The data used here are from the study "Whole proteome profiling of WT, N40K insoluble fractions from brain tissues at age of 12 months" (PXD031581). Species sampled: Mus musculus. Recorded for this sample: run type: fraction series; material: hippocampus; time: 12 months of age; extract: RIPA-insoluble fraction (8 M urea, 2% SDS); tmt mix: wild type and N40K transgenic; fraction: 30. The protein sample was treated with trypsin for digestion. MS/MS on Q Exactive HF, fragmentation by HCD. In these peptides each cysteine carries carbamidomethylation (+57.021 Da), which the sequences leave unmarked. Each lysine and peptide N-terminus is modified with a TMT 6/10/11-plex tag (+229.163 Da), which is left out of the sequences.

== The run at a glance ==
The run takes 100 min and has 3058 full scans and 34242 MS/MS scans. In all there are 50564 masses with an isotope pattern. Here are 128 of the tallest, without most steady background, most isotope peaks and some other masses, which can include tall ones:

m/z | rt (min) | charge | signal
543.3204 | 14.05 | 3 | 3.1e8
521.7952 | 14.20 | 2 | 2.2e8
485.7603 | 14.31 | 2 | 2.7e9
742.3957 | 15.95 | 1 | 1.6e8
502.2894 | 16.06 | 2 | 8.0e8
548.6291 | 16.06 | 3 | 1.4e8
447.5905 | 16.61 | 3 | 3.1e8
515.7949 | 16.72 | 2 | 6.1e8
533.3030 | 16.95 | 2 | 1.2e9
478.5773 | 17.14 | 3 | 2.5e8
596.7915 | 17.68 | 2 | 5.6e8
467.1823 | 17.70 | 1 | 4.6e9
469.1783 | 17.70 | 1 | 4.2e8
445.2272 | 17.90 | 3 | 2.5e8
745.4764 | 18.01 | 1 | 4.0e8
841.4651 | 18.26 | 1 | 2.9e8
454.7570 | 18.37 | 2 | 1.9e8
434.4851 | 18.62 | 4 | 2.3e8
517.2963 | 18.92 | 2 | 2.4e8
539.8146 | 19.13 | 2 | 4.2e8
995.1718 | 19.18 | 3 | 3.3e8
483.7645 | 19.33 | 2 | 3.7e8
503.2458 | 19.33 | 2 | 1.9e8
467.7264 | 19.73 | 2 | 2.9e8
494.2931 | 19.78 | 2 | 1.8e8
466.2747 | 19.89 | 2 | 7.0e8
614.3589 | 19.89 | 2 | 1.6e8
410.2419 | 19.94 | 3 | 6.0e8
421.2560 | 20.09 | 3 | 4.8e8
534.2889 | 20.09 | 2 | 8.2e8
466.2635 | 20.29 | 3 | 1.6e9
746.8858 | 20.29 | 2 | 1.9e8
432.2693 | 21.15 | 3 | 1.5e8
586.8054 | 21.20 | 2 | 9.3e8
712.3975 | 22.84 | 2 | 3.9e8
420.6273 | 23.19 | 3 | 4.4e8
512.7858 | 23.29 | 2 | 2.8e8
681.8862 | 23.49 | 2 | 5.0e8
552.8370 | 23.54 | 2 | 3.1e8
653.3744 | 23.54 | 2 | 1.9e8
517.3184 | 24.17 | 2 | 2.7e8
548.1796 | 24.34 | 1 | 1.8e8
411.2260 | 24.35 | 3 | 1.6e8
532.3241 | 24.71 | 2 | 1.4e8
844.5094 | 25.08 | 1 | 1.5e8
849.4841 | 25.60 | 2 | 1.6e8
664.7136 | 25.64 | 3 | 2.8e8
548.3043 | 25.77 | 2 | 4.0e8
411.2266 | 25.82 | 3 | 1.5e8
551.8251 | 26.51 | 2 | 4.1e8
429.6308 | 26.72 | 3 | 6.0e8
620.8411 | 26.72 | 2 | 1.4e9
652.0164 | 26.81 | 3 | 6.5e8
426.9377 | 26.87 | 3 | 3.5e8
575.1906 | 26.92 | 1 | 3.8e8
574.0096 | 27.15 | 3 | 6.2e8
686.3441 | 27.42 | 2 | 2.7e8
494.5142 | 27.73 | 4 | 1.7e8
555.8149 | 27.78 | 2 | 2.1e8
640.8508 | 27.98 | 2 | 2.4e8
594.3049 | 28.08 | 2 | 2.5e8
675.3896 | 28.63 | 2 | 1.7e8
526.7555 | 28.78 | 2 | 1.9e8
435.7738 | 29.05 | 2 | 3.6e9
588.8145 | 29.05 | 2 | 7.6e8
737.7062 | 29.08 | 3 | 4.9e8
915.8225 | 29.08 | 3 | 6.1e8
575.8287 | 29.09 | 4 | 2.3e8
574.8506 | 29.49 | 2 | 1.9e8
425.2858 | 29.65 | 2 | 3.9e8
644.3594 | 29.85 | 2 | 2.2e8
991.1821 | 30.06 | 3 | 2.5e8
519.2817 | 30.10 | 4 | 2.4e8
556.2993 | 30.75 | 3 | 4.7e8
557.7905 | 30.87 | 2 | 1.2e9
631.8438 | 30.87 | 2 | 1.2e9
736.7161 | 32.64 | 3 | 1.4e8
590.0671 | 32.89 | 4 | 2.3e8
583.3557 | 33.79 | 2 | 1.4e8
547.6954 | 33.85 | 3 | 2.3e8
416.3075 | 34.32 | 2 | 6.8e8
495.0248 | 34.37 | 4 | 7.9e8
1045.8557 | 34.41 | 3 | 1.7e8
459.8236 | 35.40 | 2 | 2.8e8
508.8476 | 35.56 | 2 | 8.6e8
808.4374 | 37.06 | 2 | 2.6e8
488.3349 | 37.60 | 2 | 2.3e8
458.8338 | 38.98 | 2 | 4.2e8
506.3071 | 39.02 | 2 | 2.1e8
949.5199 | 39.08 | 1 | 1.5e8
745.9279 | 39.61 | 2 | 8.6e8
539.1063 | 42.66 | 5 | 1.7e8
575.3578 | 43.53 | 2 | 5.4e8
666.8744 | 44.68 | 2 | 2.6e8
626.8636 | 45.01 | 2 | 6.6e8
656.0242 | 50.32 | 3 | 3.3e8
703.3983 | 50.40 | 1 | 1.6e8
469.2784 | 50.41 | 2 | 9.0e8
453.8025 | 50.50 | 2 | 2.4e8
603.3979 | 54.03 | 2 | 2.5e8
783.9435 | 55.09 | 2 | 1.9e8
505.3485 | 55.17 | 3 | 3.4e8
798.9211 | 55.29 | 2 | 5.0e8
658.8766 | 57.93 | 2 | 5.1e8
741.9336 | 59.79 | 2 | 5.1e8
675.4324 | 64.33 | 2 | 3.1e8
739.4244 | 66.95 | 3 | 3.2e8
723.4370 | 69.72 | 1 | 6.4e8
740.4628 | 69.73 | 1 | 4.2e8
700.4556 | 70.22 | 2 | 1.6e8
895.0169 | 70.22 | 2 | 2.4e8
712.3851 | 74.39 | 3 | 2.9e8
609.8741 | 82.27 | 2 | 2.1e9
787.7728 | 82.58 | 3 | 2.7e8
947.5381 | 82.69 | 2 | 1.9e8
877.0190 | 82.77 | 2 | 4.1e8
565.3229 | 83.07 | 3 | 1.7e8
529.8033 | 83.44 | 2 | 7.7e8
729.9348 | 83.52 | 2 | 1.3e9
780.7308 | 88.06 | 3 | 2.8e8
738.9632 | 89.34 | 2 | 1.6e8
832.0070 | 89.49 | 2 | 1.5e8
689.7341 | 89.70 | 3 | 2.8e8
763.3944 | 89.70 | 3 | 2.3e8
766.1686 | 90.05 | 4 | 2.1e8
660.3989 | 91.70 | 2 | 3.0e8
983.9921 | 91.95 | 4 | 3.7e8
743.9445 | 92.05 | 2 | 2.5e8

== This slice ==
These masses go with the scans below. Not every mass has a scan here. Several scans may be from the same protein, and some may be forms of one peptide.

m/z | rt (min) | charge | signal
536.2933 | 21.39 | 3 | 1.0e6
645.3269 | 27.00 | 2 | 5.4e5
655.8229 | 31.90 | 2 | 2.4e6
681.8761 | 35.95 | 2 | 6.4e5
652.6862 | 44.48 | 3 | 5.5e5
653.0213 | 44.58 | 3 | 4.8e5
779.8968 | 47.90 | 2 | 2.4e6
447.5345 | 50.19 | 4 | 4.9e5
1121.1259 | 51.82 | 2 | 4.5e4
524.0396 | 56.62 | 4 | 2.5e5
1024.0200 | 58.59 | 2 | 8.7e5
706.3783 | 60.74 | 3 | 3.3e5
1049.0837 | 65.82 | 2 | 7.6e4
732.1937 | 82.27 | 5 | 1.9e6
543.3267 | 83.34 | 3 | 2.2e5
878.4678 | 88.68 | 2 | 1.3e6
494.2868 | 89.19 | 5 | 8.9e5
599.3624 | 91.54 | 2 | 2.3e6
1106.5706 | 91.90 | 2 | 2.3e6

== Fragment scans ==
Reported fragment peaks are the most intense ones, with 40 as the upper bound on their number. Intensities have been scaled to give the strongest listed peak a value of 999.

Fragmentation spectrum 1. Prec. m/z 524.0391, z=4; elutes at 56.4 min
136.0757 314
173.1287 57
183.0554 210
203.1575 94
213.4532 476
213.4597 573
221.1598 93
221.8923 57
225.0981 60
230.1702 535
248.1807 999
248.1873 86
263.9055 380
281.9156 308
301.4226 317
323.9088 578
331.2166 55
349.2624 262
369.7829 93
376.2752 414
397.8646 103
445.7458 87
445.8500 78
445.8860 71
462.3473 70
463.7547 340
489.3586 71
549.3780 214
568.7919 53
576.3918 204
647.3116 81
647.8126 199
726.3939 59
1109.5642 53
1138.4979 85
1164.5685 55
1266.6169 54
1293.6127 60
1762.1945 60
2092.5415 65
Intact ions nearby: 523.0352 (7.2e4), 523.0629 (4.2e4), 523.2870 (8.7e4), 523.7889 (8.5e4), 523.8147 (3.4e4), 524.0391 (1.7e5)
Possible sequences: none found

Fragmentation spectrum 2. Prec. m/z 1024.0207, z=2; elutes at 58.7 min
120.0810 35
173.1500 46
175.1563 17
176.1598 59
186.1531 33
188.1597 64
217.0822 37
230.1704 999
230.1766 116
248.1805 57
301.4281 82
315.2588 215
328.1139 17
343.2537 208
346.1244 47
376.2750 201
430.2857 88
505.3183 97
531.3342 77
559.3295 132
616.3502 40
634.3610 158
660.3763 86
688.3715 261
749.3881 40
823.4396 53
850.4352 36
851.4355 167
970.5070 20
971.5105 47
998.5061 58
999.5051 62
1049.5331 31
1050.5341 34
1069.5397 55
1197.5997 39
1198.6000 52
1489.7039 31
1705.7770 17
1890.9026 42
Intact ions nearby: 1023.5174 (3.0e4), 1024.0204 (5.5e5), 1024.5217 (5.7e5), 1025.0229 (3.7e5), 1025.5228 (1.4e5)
Possible sequences:
#1 ISEEYFAQTDEEK (99%)
Protein: High affinity cAMP-specific and IBMX-insensitive 3',5'-cyclic phosphodiesterase 8B (Pde8b, E9Q4S1)
Peak identities:
120.0810 35 imm F
173.1500 46 unknown
175.1563 17 unknown
176.1598 59 unknown
186.1531 33 unknown
188.1597 64 unknown
217.0822 37 internal SE
230.1704 999 intact tag
230.1766 116 unknown
248.1805 57 unknown
301.4281 82 unknown
315.2588 215 a_1
328.1139 17 internal SEE-H2O
343.2537 208 b_1
346.1244 47 internal SEE
376.2750 201 y_1
430.2857 88 b_2
505.3183 97 y_2
531.3342 77 a_3
559.3295 132 b_3
616.3502 40 y_3-H2O
634.3610 158 y_3
660.3763 86 a_4
688.3715 261 b_4
749.3881 40 y_4
823.4396 53 a_5
850.4352 36 y_5
851.4355 167 b_5
970.5070 20 a_6
971.5105 47 unknown
998.5061 58 b_6
999.5051 62 b_6 iso1
1049.5331 31 y_7
1050.5341 34 y_7 iso1
1069.5397 55 b_7
1197.5997 39 b_8
1198.6000 52 b_8 iso1
1489.7039 31 unknown
1705.7770 17 unknown
1890.9026 42 unknown

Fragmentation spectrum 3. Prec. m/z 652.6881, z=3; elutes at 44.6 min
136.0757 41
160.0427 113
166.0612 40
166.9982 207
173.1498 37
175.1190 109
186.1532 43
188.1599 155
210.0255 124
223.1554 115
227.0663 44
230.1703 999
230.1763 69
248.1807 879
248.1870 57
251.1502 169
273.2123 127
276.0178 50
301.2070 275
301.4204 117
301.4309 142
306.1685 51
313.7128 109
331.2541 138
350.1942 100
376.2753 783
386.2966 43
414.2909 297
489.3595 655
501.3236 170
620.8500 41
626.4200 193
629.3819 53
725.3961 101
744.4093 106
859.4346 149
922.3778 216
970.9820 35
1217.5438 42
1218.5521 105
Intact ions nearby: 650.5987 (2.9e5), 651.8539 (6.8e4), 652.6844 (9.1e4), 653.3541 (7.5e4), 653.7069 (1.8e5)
Possible sequences:
#1 ALSQDDQDDIHLK (99%)
Protein: Ras-specific guanine nucleotide-releasing factor 2 (Rasgrf2, P70392)
Peak identities:
136.0757 41 unknown
160.0427 113 unknown
166.0612 40 unknown
166.9982 207 unknown
173.1498 37 unknown
175.1190 109 unknown
186.1532 43 unknown
188.1599 155 unknown
210.0255 124 unknown
223.1554 115 internal IH-CO
227.0663 44 unknown
230.1703 999 intact tag
230.1763 69 unknown
248.1807 879 unknown
248.1870 57 unknown
251.1502 169 internal IH
273.2123 127 a_1
276.0178 50 unknown
301.2070 275 b_1
301.4204 117 unknown
301.4309 142 unknown
306.1685 51 unknown
313.7128 109 y_3++
331.2541 138 unknown
350.1942 100 unknown
376.2753 783 y_1
386.2966 43 a_2
414.2909 297 b_2
489.3595 655 y_2
501.3236 170 b_3
620.8500 41 unknown
626.4200 193 y_3
629.3819 53 b_4
725.3961 101 unknown
744.4093 106 b_5
859.4346 149 b_6
922.3778 216 unknown
970.9820 35 unknown
1217.5438 42 b_9
1218.5521 105 unknown

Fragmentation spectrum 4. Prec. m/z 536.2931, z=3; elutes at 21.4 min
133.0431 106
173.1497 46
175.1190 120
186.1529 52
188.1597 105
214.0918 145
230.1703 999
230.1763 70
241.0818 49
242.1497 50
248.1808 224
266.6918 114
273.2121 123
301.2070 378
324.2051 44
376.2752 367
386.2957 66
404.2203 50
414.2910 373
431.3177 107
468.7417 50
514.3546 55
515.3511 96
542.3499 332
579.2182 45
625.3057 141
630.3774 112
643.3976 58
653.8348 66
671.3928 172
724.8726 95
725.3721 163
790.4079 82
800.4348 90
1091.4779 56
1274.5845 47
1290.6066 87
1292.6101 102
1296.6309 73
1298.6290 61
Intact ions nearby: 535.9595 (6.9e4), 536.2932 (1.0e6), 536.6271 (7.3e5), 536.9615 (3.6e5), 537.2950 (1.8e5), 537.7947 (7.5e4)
Possible sequences:
#1 ALQEECDRK (99%)
Protein: Mediator of RNA polymerase II transcription subunit 22 (Med22, Q62276)
Peak identities:
133.0431 106 imm C(cam)
173.1497 46 unknown
175.1190 120 unknown
186.1529 52 unknown
188.1597 105 unknown
214.0918 145 unknown
230.1703 999 intact tag
230.1763 70 unknown
241.0818 49 unknown
242.1497 50 internal LQ
248.1808 224 unknown
266.6918 114 y_2++
273.2121 123 a_1
301.2070 378 b_1
324.2051 44 y_3++
376.2752 367 y_1
386.2957 66 a_2
404.2203 50 y_4++
414.2910 373 b_2
431.3177 107 unknown
468.7417 50 y_5++
514.3546 55 a_3
515.3511 96 y_2-NH3
542.3499 332 b_3
579.2182 45 unknown
625.3057 141 unknown
630.3774 112 y_3-NH3
643.3976 58 a_4
653.8348 66 y_8++
671.3928 172 b_4
724.8726 95 unknown
725.3721 163 unknown
790.4079 82 y_4-NH3
800.4348 90 b_5
1091.4779 56 unknown
1274.5845 47 unknown
1290.6066 87 unknown
1292.6101 102 unknown
1296.6309 73 unknown
1298.6290 61 unknown

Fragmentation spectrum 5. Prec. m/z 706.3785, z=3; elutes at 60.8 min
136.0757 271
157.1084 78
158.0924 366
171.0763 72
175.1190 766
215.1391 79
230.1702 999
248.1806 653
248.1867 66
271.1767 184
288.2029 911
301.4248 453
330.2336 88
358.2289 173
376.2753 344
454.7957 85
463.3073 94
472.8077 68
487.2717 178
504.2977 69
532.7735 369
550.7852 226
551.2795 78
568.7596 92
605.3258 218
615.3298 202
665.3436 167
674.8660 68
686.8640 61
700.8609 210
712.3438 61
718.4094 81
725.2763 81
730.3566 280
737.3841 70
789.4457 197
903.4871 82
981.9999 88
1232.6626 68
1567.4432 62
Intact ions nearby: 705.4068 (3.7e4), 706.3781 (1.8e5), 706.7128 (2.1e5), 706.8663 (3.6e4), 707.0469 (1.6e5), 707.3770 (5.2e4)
Possible sequences:
#1 QEQDRNTLNALTSELR (99%)
Protein: Rootletin (Crocc, Q8CJ40)
Peak identities:
136.0757 271 unknown
157.1084 78 y_1-H2O
158.0924 366 y_1-NH3
171.0763 72 unknown
175.1190 766 y_1
215.1391 79 internal TL
230.1702 999 intact tag
248.1806 653 unknown
248.1867 66 unknown
271.1767 184 y_2-NH3
288.2029 911 y_2
301.4248 453 unknown
330.2336 88 a_1
358.2289 173 b_1
376.2753 344 unknown
454.7957 85 unknown
463.3073 94 unknown
472.8077 68 unknown
487.2717 178 b_2
504.2977 69 unknown
532.7735 369 unknown
550.7852 226 unknown
551.2795 78 b_7++
568.7596 92 unknown
605.3258 218 y_5
615.3298 202 b_3
665.3436 167 unknown
674.8660 68 unknown
686.8640 61 unknown
700.8609 210 unknown
712.3438 61 b_4-H2O
718.4094 81 y_6
725.2763 81 unknown
730.3566 280 b_4
737.3841 70 unknown
789.4457 197 y_7
903.4871 82 y_8
981.9999 88 unknown
1232.6626 68 unknown
1567.4432 62 unknown

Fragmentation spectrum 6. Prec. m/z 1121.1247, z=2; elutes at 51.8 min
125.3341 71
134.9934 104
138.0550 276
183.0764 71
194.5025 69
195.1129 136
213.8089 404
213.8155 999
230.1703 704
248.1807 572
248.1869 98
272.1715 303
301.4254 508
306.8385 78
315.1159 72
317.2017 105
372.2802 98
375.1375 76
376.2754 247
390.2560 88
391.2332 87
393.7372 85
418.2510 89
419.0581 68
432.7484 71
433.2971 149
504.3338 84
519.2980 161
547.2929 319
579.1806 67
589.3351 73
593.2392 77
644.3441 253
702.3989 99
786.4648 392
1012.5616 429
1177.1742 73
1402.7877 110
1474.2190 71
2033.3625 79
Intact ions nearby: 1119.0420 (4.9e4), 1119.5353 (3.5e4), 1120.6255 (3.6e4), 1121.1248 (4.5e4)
Possible sequences:
#1 STEPPPPPPVPEPANAGK selected as M+1 (99%)
Protein: General transcription factor II-I (Gtf2i, Q9ESZ8)
Peak identities:
125.3341 71 unknown
134.9934 104 unknown
138.0550 276 unknown
183.0764 71 unknown
194.5025 69 unknown
195.1129 136 unknown
213.8089 404 unknown
213.8155 999 unknown
230.1703 704 intact tag
248.1807 572 unknown
248.1869 98 unknown
272.1715 303 unknown
301.4254 508 unknown
306.8385 78 unknown
315.1159 72 unknown
317.2017 105 b_1
372.2802 98 unknown
375.1375 76 unknown
376.2754 247 y_1
390.2560 88 a_2
391.2332 87 internal PPPV
393.7372 85 unknown
418.2510 89 b_2
419.0581 68 unknown
432.7484 71 unknown
433.2971 149 y_2
504.3338 84 y_3
519.2980 161 a_3
547.2929 319 b_3
579.1806 67 unknown
589.3351 73 unknown
593.2392 77 unknown
644.3441 253 b_4
702.3989 99 unknown
786.4648 392 y_6
1012.5616 429 y_8
1177.1742 73 unknown
1402.7877 110 y_12
1474.2190 71 unknown
2033.3625 79 unknown

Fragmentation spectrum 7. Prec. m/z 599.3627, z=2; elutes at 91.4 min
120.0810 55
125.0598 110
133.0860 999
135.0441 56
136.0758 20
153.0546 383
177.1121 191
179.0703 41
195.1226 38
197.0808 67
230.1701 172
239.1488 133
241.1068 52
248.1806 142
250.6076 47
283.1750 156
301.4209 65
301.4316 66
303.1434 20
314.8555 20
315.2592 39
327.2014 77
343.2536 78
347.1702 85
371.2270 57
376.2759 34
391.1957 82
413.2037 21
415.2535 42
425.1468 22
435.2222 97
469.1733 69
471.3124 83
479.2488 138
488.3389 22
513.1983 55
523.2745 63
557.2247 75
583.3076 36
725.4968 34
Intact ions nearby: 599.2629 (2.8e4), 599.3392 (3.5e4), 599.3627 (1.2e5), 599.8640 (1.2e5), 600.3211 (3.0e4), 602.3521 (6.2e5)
Possible sequences: no peptide assigned

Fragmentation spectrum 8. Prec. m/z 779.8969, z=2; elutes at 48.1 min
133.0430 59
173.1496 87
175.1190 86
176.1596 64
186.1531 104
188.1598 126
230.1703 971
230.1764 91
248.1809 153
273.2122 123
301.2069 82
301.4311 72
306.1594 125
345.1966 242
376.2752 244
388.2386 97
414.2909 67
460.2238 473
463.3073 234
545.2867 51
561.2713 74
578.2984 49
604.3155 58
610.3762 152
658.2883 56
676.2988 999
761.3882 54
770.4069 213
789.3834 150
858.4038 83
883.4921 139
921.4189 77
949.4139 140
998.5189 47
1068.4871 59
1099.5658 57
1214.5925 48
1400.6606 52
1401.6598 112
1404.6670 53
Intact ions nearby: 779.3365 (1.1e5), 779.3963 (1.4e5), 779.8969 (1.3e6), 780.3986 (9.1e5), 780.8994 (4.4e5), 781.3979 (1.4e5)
Possible sequences:
#1 DDTDICFSK (99%)
Protein: Ras-specific guanine nucleotide-releasing factor 2 (Rasgrf2, P70392)
Peak identities:
133.0430 59 imm C(cam)
173.1496 87 unknown
175.1190 86 unknown
176.1596 64 unknown
186.1531 104 unknown
188.1598 126 unknown
230.1703 971 intact tag
230.1764 91 unknown
248.1809 153 unknown
273.2122 123 unknown
301.2069 82 unknown
301.4311 72 unknown
306.1594 125 unknown
345.1966 242 b_1
376.2752 244 y_1
388.2386 97 unknown
414.2909 67 unknown
460.2238 473 b_2
463.3073 234 y_2
545.2867 51 unknown
561.2713 74 b_3
578.2984 49 unknown
604.3155 58 unknown
610.3762 152 y_3
658.2883 56 b_4-H2O
676.2988 999 b_4
761.3882 54 a_5
770.4069 213 y_4
789.3834 150 b_5
858.4038 83 unknown
883.4921 139 y_5
921.4189 77 a_6
949.4139 140 b_6
998.5189 47 y_6
1068.4871 59 unknown
1099.5658 57 y_7
1214.5925 48 y_8
1400.6606 52 unknown
1401.6598 112 unknown
1404.6670 53 unknown

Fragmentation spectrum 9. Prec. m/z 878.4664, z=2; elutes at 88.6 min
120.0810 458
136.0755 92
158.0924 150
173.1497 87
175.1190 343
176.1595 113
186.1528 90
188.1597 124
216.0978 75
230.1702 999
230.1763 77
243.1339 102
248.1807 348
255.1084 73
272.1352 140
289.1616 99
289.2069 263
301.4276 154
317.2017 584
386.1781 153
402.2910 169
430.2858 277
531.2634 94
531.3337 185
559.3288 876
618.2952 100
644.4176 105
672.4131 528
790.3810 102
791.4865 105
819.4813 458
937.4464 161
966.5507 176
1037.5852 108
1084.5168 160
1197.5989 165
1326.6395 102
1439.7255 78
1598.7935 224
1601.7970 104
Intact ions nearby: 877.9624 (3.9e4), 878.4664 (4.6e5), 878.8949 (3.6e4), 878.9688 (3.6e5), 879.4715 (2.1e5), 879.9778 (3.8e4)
Possible sequences:
#1 SLELFFATSQNNR (99%)
Protein: Ras-specific guanine nucleotide-releasing factor 2 (Rasgrf2, P70392)
Peak identities:
120.0810 458 imm F
136.0755 92 unknown
158.0924 150 y_1-NH3
173.1497 87 unknown
175.1190 343 y_1
176.1595 113 unknown
186.1528 90 unknown
188.1597 124 unknown
216.0978 75 internal SQ
230.1702 999 intact tag
230.1763 77 unknown
243.1339 102 internal LE
248.1807 348 unknown
255.1084 73 unknown
272.1352 140 y_2-NH3
289.1616 99 y_2
289.2069 263 a_1
301.4276 154 unknown
317.2017 584 b_1
386.1781 153 y_3-NH3
402.2910 169 a_2
430.2858 277 b_2
531.2634 94 y_4
531.3337 185 a_3
559.3288 876 b_3
618.2952 100 y_5
644.4176 105 a_4
672.4131 528 b_4
790.3810 102 y_7
791.4865 105 a_5
819.4813 458 b_5
937.4464 161 y_8
966.5507 176 b_6
1037.5852 108 b_7
1084.5168 160 y_9
1197.5989 165 y_10
1326.6395 102 y_11
1439.7255 78 y_12
1598.7935 224 unknown
1601.7970 104 unknown

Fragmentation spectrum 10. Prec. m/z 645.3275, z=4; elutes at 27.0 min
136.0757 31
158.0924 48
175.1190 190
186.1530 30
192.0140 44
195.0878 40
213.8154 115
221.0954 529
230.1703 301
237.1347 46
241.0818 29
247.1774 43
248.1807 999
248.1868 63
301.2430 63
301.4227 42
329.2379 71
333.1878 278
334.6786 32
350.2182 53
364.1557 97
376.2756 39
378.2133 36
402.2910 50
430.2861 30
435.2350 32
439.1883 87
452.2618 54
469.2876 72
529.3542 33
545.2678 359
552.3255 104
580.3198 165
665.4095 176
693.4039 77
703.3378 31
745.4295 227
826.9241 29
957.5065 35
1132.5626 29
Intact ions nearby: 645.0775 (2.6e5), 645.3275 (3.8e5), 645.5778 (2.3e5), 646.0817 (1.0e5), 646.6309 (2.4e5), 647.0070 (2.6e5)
Possible sequences: no peptide assigned

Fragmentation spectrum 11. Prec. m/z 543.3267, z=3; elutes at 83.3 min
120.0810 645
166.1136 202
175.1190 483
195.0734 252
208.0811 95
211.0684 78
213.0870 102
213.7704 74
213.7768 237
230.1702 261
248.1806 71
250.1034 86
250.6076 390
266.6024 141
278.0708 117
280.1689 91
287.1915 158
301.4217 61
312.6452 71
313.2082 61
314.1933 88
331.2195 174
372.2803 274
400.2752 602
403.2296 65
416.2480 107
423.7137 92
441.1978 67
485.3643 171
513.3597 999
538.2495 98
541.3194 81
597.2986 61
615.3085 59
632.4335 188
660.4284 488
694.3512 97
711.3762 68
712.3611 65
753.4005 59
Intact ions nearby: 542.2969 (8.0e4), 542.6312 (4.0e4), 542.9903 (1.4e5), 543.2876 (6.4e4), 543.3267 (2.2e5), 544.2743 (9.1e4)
Possible sequences:
#1 GLLFVPPDIDRR selected as M+1 (99%)
Protein: Leucine-rich repeat and fibronectin type-III domain-containing protein 2 (Lrfn2, Q80TG9)
Peak identities:
120.0810 645 imm F
166.1136 202 y_2++
175.1190 483 y_1
195.0734 252 unknown
208.0811 95 unknown
211.0684 78 unknown
213.0870 102 internal PD
213.7704 74 unknown
213.7768 237 unknown
230.1702 261 intact tag
248.1806 71 unknown
250.1034 86 unknown
250.6076 390 unknown
266.6024 141 unknown
278.0708 117 unknown
280.1689 91 y_4++
287.1915 158 b_1
301.4217 61 unknown
312.6452 71 unknown
313.2082 61 y_2-H2O
314.1933 88 y_2-NH3
331.2195 174 y_2
372.2803 274 a_2
400.2752 602 b_2
403.2296 65 unknown
416.2480 107 unknown
423.7137 92 unknown
441.1978 67 internal PDID
485.3643 171 a_3
513.3597 999 b_3
538.2495 98 internal PPDID
541.3194 81 y_4-H2O
597.2986 61 internal PDIDR
615.3085 59 unknown
632.4335 188 a_4
660.4284 488 b_4
694.3512 97 internal PPDIDR
711.3762 68 unknown
712.3611 65 unknown
753.4005 59 y_6-H2O

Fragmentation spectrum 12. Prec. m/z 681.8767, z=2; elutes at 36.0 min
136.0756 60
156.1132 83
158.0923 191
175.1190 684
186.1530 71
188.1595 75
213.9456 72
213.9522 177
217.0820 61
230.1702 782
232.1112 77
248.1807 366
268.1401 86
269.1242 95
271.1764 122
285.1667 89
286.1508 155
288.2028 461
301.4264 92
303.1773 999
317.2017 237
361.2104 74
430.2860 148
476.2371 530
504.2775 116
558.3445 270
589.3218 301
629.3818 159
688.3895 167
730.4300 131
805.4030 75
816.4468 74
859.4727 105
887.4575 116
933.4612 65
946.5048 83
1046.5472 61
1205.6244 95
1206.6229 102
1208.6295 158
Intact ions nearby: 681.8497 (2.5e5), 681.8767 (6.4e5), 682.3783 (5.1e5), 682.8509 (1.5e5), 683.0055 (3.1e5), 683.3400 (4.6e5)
Possible sequences:
#1 SLQATESELR (99%)
Protein: Rootletin (Crocc, Q8CJ40)
Peak identities:
136.0756 60 unknown
156.1132 83 unknown
158.0923 191 y_1-NH3
175.1190 684 y_1
186.1530 71 unknown
188.1595 75 unknown
213.9456 72 unknown
213.9522 177 unknown
217.0820 61 unknown
230.1702 782 intact tag
232.1112 77 unknown
248.1807 366 unknown
268.1401 86 unknown
269.1242 95 unknown
271.1764 122 y_2-NH3
285.1667 89 unknown
286.1508 155 unknown
288.2028 461 y_2
301.4264 92 unknown
303.1773 999 unknown
317.2017 237 b_1
361.2104 74 unknown
430.2860 148 b_2
476.2371 530 unknown
504.2775 116 y_4
558.3445 270 b_3
589.3218 301 unknown
629.3818 159 b_4
688.3895 167 unknown
730.4300 131 b_5
805.4030 75 y_7
816.4468 74 unknown
859.4727 105 b_6
887.4575 116 unknown
933.4612 65 y_8
946.5048 83 b_7
1046.5472 61 y_9
1205.6244 95 unknown
1206.6229 102 unknown
1208.6295 158 unknown
Probable co-eluting peptide: MDLVQEDQR/2 at m/z 681.85, with y_2 303.1773, b_2 476.2371, b_3 589.3218, b_4 688.3895, b_5 816.4468, y_7 887.4575

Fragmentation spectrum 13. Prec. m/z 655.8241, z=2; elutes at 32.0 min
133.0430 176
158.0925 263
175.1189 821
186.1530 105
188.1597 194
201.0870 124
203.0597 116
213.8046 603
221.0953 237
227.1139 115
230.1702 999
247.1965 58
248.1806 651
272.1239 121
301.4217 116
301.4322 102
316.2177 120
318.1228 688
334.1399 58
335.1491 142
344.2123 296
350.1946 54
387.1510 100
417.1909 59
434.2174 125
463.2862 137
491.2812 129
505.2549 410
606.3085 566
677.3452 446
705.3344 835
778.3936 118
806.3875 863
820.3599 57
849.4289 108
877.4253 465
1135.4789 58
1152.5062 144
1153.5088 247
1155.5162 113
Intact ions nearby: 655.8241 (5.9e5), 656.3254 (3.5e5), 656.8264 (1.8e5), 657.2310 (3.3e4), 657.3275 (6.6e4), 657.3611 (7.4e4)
Possible sequences:
#1 NFDAEAVCR (99%)
Protein: High affinity cAMP-specific and IBMX-insensitive 3',5'-cyclic phosphodiesterase 8B (Pde8b, E9Q4S1)
Peak identities:
133.0430 176 imm C(cam)
158.0925 263 y_1-NH3
175.1189 821 y_1
186.1530 105 unknown
188.1597 194 unknown
201.0870 124 internal AE
203.0597 116 unknown
213.8046 603 unknown
221.0953 237 unknown
227.1139 115 unknown
230.1702 999 intact tag
247.1965 58 unknown
248.1806 651 unknown
272.1239 121 internal AEA
301.4217 116 unknown
301.4322 102 unknown
316.2177 120 a_1
318.1228 688 y_2-NH3
334.1399 58 internal FDA
335.1491 142 y_2
344.2123 296 b_1
350.1946 54 unknown
387.1510 100 internal DAEA
417.1909 59 y_3-NH3
434.2174 125 y_3
463.2862 137 a_2
491.2812 129 b_2
505.2549 410 y_4
606.3085 566 b_3
677.3452 446 b_4
705.3344 835 y_6
778.3936 118 a_5
806.3875 863 b_5
820.3599 57 y_7
849.4289 108 a_6
877.4253 465 b_6
1135.4789 58 unknown
1152.5062 144 unknown
1153.5088 247 unknown
1155.5162 113 unknown

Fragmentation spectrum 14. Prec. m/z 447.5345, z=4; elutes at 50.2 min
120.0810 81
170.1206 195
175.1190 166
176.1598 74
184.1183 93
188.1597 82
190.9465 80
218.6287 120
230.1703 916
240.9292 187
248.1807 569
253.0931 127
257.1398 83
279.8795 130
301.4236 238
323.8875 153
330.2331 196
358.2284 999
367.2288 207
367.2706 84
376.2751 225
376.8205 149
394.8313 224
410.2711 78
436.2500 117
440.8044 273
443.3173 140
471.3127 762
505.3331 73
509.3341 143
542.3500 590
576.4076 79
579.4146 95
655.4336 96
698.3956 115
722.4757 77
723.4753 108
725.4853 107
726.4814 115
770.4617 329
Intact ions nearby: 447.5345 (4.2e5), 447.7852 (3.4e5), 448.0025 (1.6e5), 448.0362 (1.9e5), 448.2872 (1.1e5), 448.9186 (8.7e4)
Possible sequences:
#1 QLALDHFKK (99%)
Protein: Atlastin-3 (Atl3, Q91YH5)
Peak identities:
120.0810 81 imm F
170.1206 195 unknown
175.1190 166 unknown
176.1598 74 unknown
184.1183 93 unknown
188.1597 82 unknown
190.9465 80 unknown
218.6287 120 unknown
230.1703 916 intact tag
240.9292 187 unknown
248.1807 569 unknown
253.0931 127 internal DH
257.1398 83 unknown
279.8795 130 unknown
301.4236 238 unknown
323.8875 153 unknown
330.2331 196 a_1
358.2284 999 b_1
367.2288 207 unknown
367.2706 84 y_2++
376.2751 225 y_1
376.8205 149 unknown
394.8313 224 unknown
410.2711 78 unknown
436.2500 117 unknown
440.8044 273 y_3++
443.3173 140 a_2
471.3127 762 b_2
505.3331 73 internal FK
509.3341 143 y_4++
542.3500 590 b_3
576.4076 79 unknown
579.4146 95 unknown
655.4336 96 b_4
698.3956 115 unknown
722.4757 77 unknown
723.4753 108 unknown
725.4853 107 unknown
726.4814 115 unknown
770.4617 329 b_5

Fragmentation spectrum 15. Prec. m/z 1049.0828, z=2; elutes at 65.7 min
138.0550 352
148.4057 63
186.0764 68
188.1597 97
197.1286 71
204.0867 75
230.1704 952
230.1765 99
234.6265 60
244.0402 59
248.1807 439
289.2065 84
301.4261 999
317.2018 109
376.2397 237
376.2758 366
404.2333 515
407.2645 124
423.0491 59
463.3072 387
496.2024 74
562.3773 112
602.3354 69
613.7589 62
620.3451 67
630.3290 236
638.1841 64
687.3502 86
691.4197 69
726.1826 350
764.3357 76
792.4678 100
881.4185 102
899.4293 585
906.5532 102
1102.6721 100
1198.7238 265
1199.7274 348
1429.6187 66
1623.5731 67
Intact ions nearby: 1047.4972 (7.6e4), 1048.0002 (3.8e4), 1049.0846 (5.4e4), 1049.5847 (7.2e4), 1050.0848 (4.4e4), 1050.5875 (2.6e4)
Possible sequences:
#1 SSPEGPDPPVLTEVSK (99%)
Protein: Histone-lysine N-methyltransferase 2A (Kmt2a, P55200)
Peak identities:
138.0550 352 unknown
148.4057 63 unknown
186.0764 68 unknown
188.1597 97 unknown
197.1286 71 unknown
204.0867 75 unknown
230.1704 952 intact tag
230.1765 99 unknown
234.6265 60 unknown
244.0402 59 unknown
248.1807 439 unknown
289.2065 84 a_1
301.4261 999 unknown
317.2018 109 b_1
376.2397 237 a_2
376.2758 366 y_1
404.2333 515 b_2
407.2645 124 internal PPVL
423.0491 59 unknown
463.3072 387 y_2
496.2024 74 internal PEGPD
562.3773 112 y_3
602.3354 69 a_4
613.7589 62 unknown
620.3451 67 unknown
630.3290 236 b_4
638.1841 64 unknown
687.3502 86 b_5
691.4197 69 y_4
726.1826 350 unknown
764.3357 76 unknown
792.4678 100 y_5
881.4185 102 b_7-H2O
899.4293 585 b_7
906.5532 102 unknown
1102.6721 100 unknown
1198.7238 265 y_9
1199.7274 348 y_9 iso1
1429.6187 66 unknown
1623.5731 67 unknown

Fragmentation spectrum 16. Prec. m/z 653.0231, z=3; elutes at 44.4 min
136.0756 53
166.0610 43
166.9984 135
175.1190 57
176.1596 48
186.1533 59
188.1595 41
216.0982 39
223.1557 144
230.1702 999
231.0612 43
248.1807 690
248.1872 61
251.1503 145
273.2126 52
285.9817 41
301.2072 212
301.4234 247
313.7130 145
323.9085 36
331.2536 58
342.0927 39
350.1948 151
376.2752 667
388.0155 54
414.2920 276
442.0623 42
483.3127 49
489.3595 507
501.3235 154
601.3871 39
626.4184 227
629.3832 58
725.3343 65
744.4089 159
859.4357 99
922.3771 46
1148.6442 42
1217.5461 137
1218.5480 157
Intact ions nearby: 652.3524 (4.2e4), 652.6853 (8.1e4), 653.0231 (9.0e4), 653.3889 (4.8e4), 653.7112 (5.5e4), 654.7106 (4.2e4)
Possible sequences:
#1 ALSQDDQDDIHLK selected as M+1 (99%)
Protein: Ras-specific guanine nucleotide-releasing factor 2 (Rasgrf2, P70392)
Peak identities:
136.0756 53 unknown
166.0610 43 unknown
166.9984 135 unknown
175.1190 57 unknown
176.1596 48 unknown
186.1533 59 unknown
188.1595 41 unknown
216.0982 39 internal SQ
223.1557 144 internal IH-CO
230.1702 999 intact tag
231.0612 43 internal DD
248.1807 690 unknown
248.1872 61 unknown
251.1503 145 internal IH
273.2126 52 a_1
285.9817 41 unknown
301.2072 212 b_1
301.4234 247 unknown
313.7130 145 y_3++
323.9085 36 unknown
331.2536 58 unknown
342.0927 39 unknown
350.1948 151 unknown
376.2752 667 y_1
388.0155 54 unknown
414.2920 276 b_2
442.0623 42 unknown
483.3127 49 b_3-H2O
489.3595 507 y_2
501.3235 154 b_3
601.3871 39 a_4
626.4184 227 y_3
629.3832 58 b_4
725.3343 65 unknown
744.4089 159 b_5
859.4357 99 b_6
922.3771 46 unknown
1148.6442 42 unknown
1217.5461 137 b_9
1218.5480 157 b_9 iso1

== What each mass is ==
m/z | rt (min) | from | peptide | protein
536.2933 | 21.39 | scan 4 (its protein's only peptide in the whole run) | ALQEECDRK | Med22 (rests on one peptide)
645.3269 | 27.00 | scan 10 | no label | -
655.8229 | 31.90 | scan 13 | NFDAEAVCR | Pde8b
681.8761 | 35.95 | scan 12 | SLQATESELR | Crocc
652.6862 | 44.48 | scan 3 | ALSQDDQDDIHLK | Rasgrf2
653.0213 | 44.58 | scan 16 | ALSQDDQDDIHLK selected as M+1 | Rasgrf2
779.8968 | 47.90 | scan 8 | DDTDICFSK | Rasgrf2
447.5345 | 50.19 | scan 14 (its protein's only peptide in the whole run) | QLALDHFKK | Atl3 (rests on one peptide)
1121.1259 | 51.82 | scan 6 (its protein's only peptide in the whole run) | STEPPPPPPVPEPANAGK selected as M+1 | Gtf2i (rests on one peptide)
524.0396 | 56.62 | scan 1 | no label | -
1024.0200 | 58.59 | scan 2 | ISEEYFAQTDEEK | Pde8b
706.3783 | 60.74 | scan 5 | QEQDRNTLNALTSELR | Crocc
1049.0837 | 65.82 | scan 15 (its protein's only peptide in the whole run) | SSPEGPDPPVLTEVSK | Kmt2a (rests on one peptide)
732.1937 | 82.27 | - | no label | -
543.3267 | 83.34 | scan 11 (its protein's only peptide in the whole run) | GLLFVPPDIDRR selected as M+1 | Lrfn2 (rests on one peptide)
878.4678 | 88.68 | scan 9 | SLELFFATSQNNR | Rasgrf2
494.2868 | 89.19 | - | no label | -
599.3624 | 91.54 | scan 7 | no label | -
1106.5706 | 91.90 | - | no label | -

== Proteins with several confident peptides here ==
- Scans 2 and 13: 2 peptides of High affinity cAMP-specific and IBMX-insensitive 3',5'-cyclic phosphodiesterase 8B (Pde8b, E9Q4S1). These scans cover residues 169-177 and 779-791 of its 865 residues.
- Scans 3, 8, 9 and 16: 3 peptides of Ras-specific guanine nucleotide-releasing factor 2 (Rasgrf2, P70392). These scans cover residues 621-629, 697-709 and 922-934 of its 1189 residues.
- Scans 5 and 12: 2 peptides of Rootletin (Crocc, Q8CJ40). These scans cover residues 1104-1119 and 1601-1610 of its 2009 residues.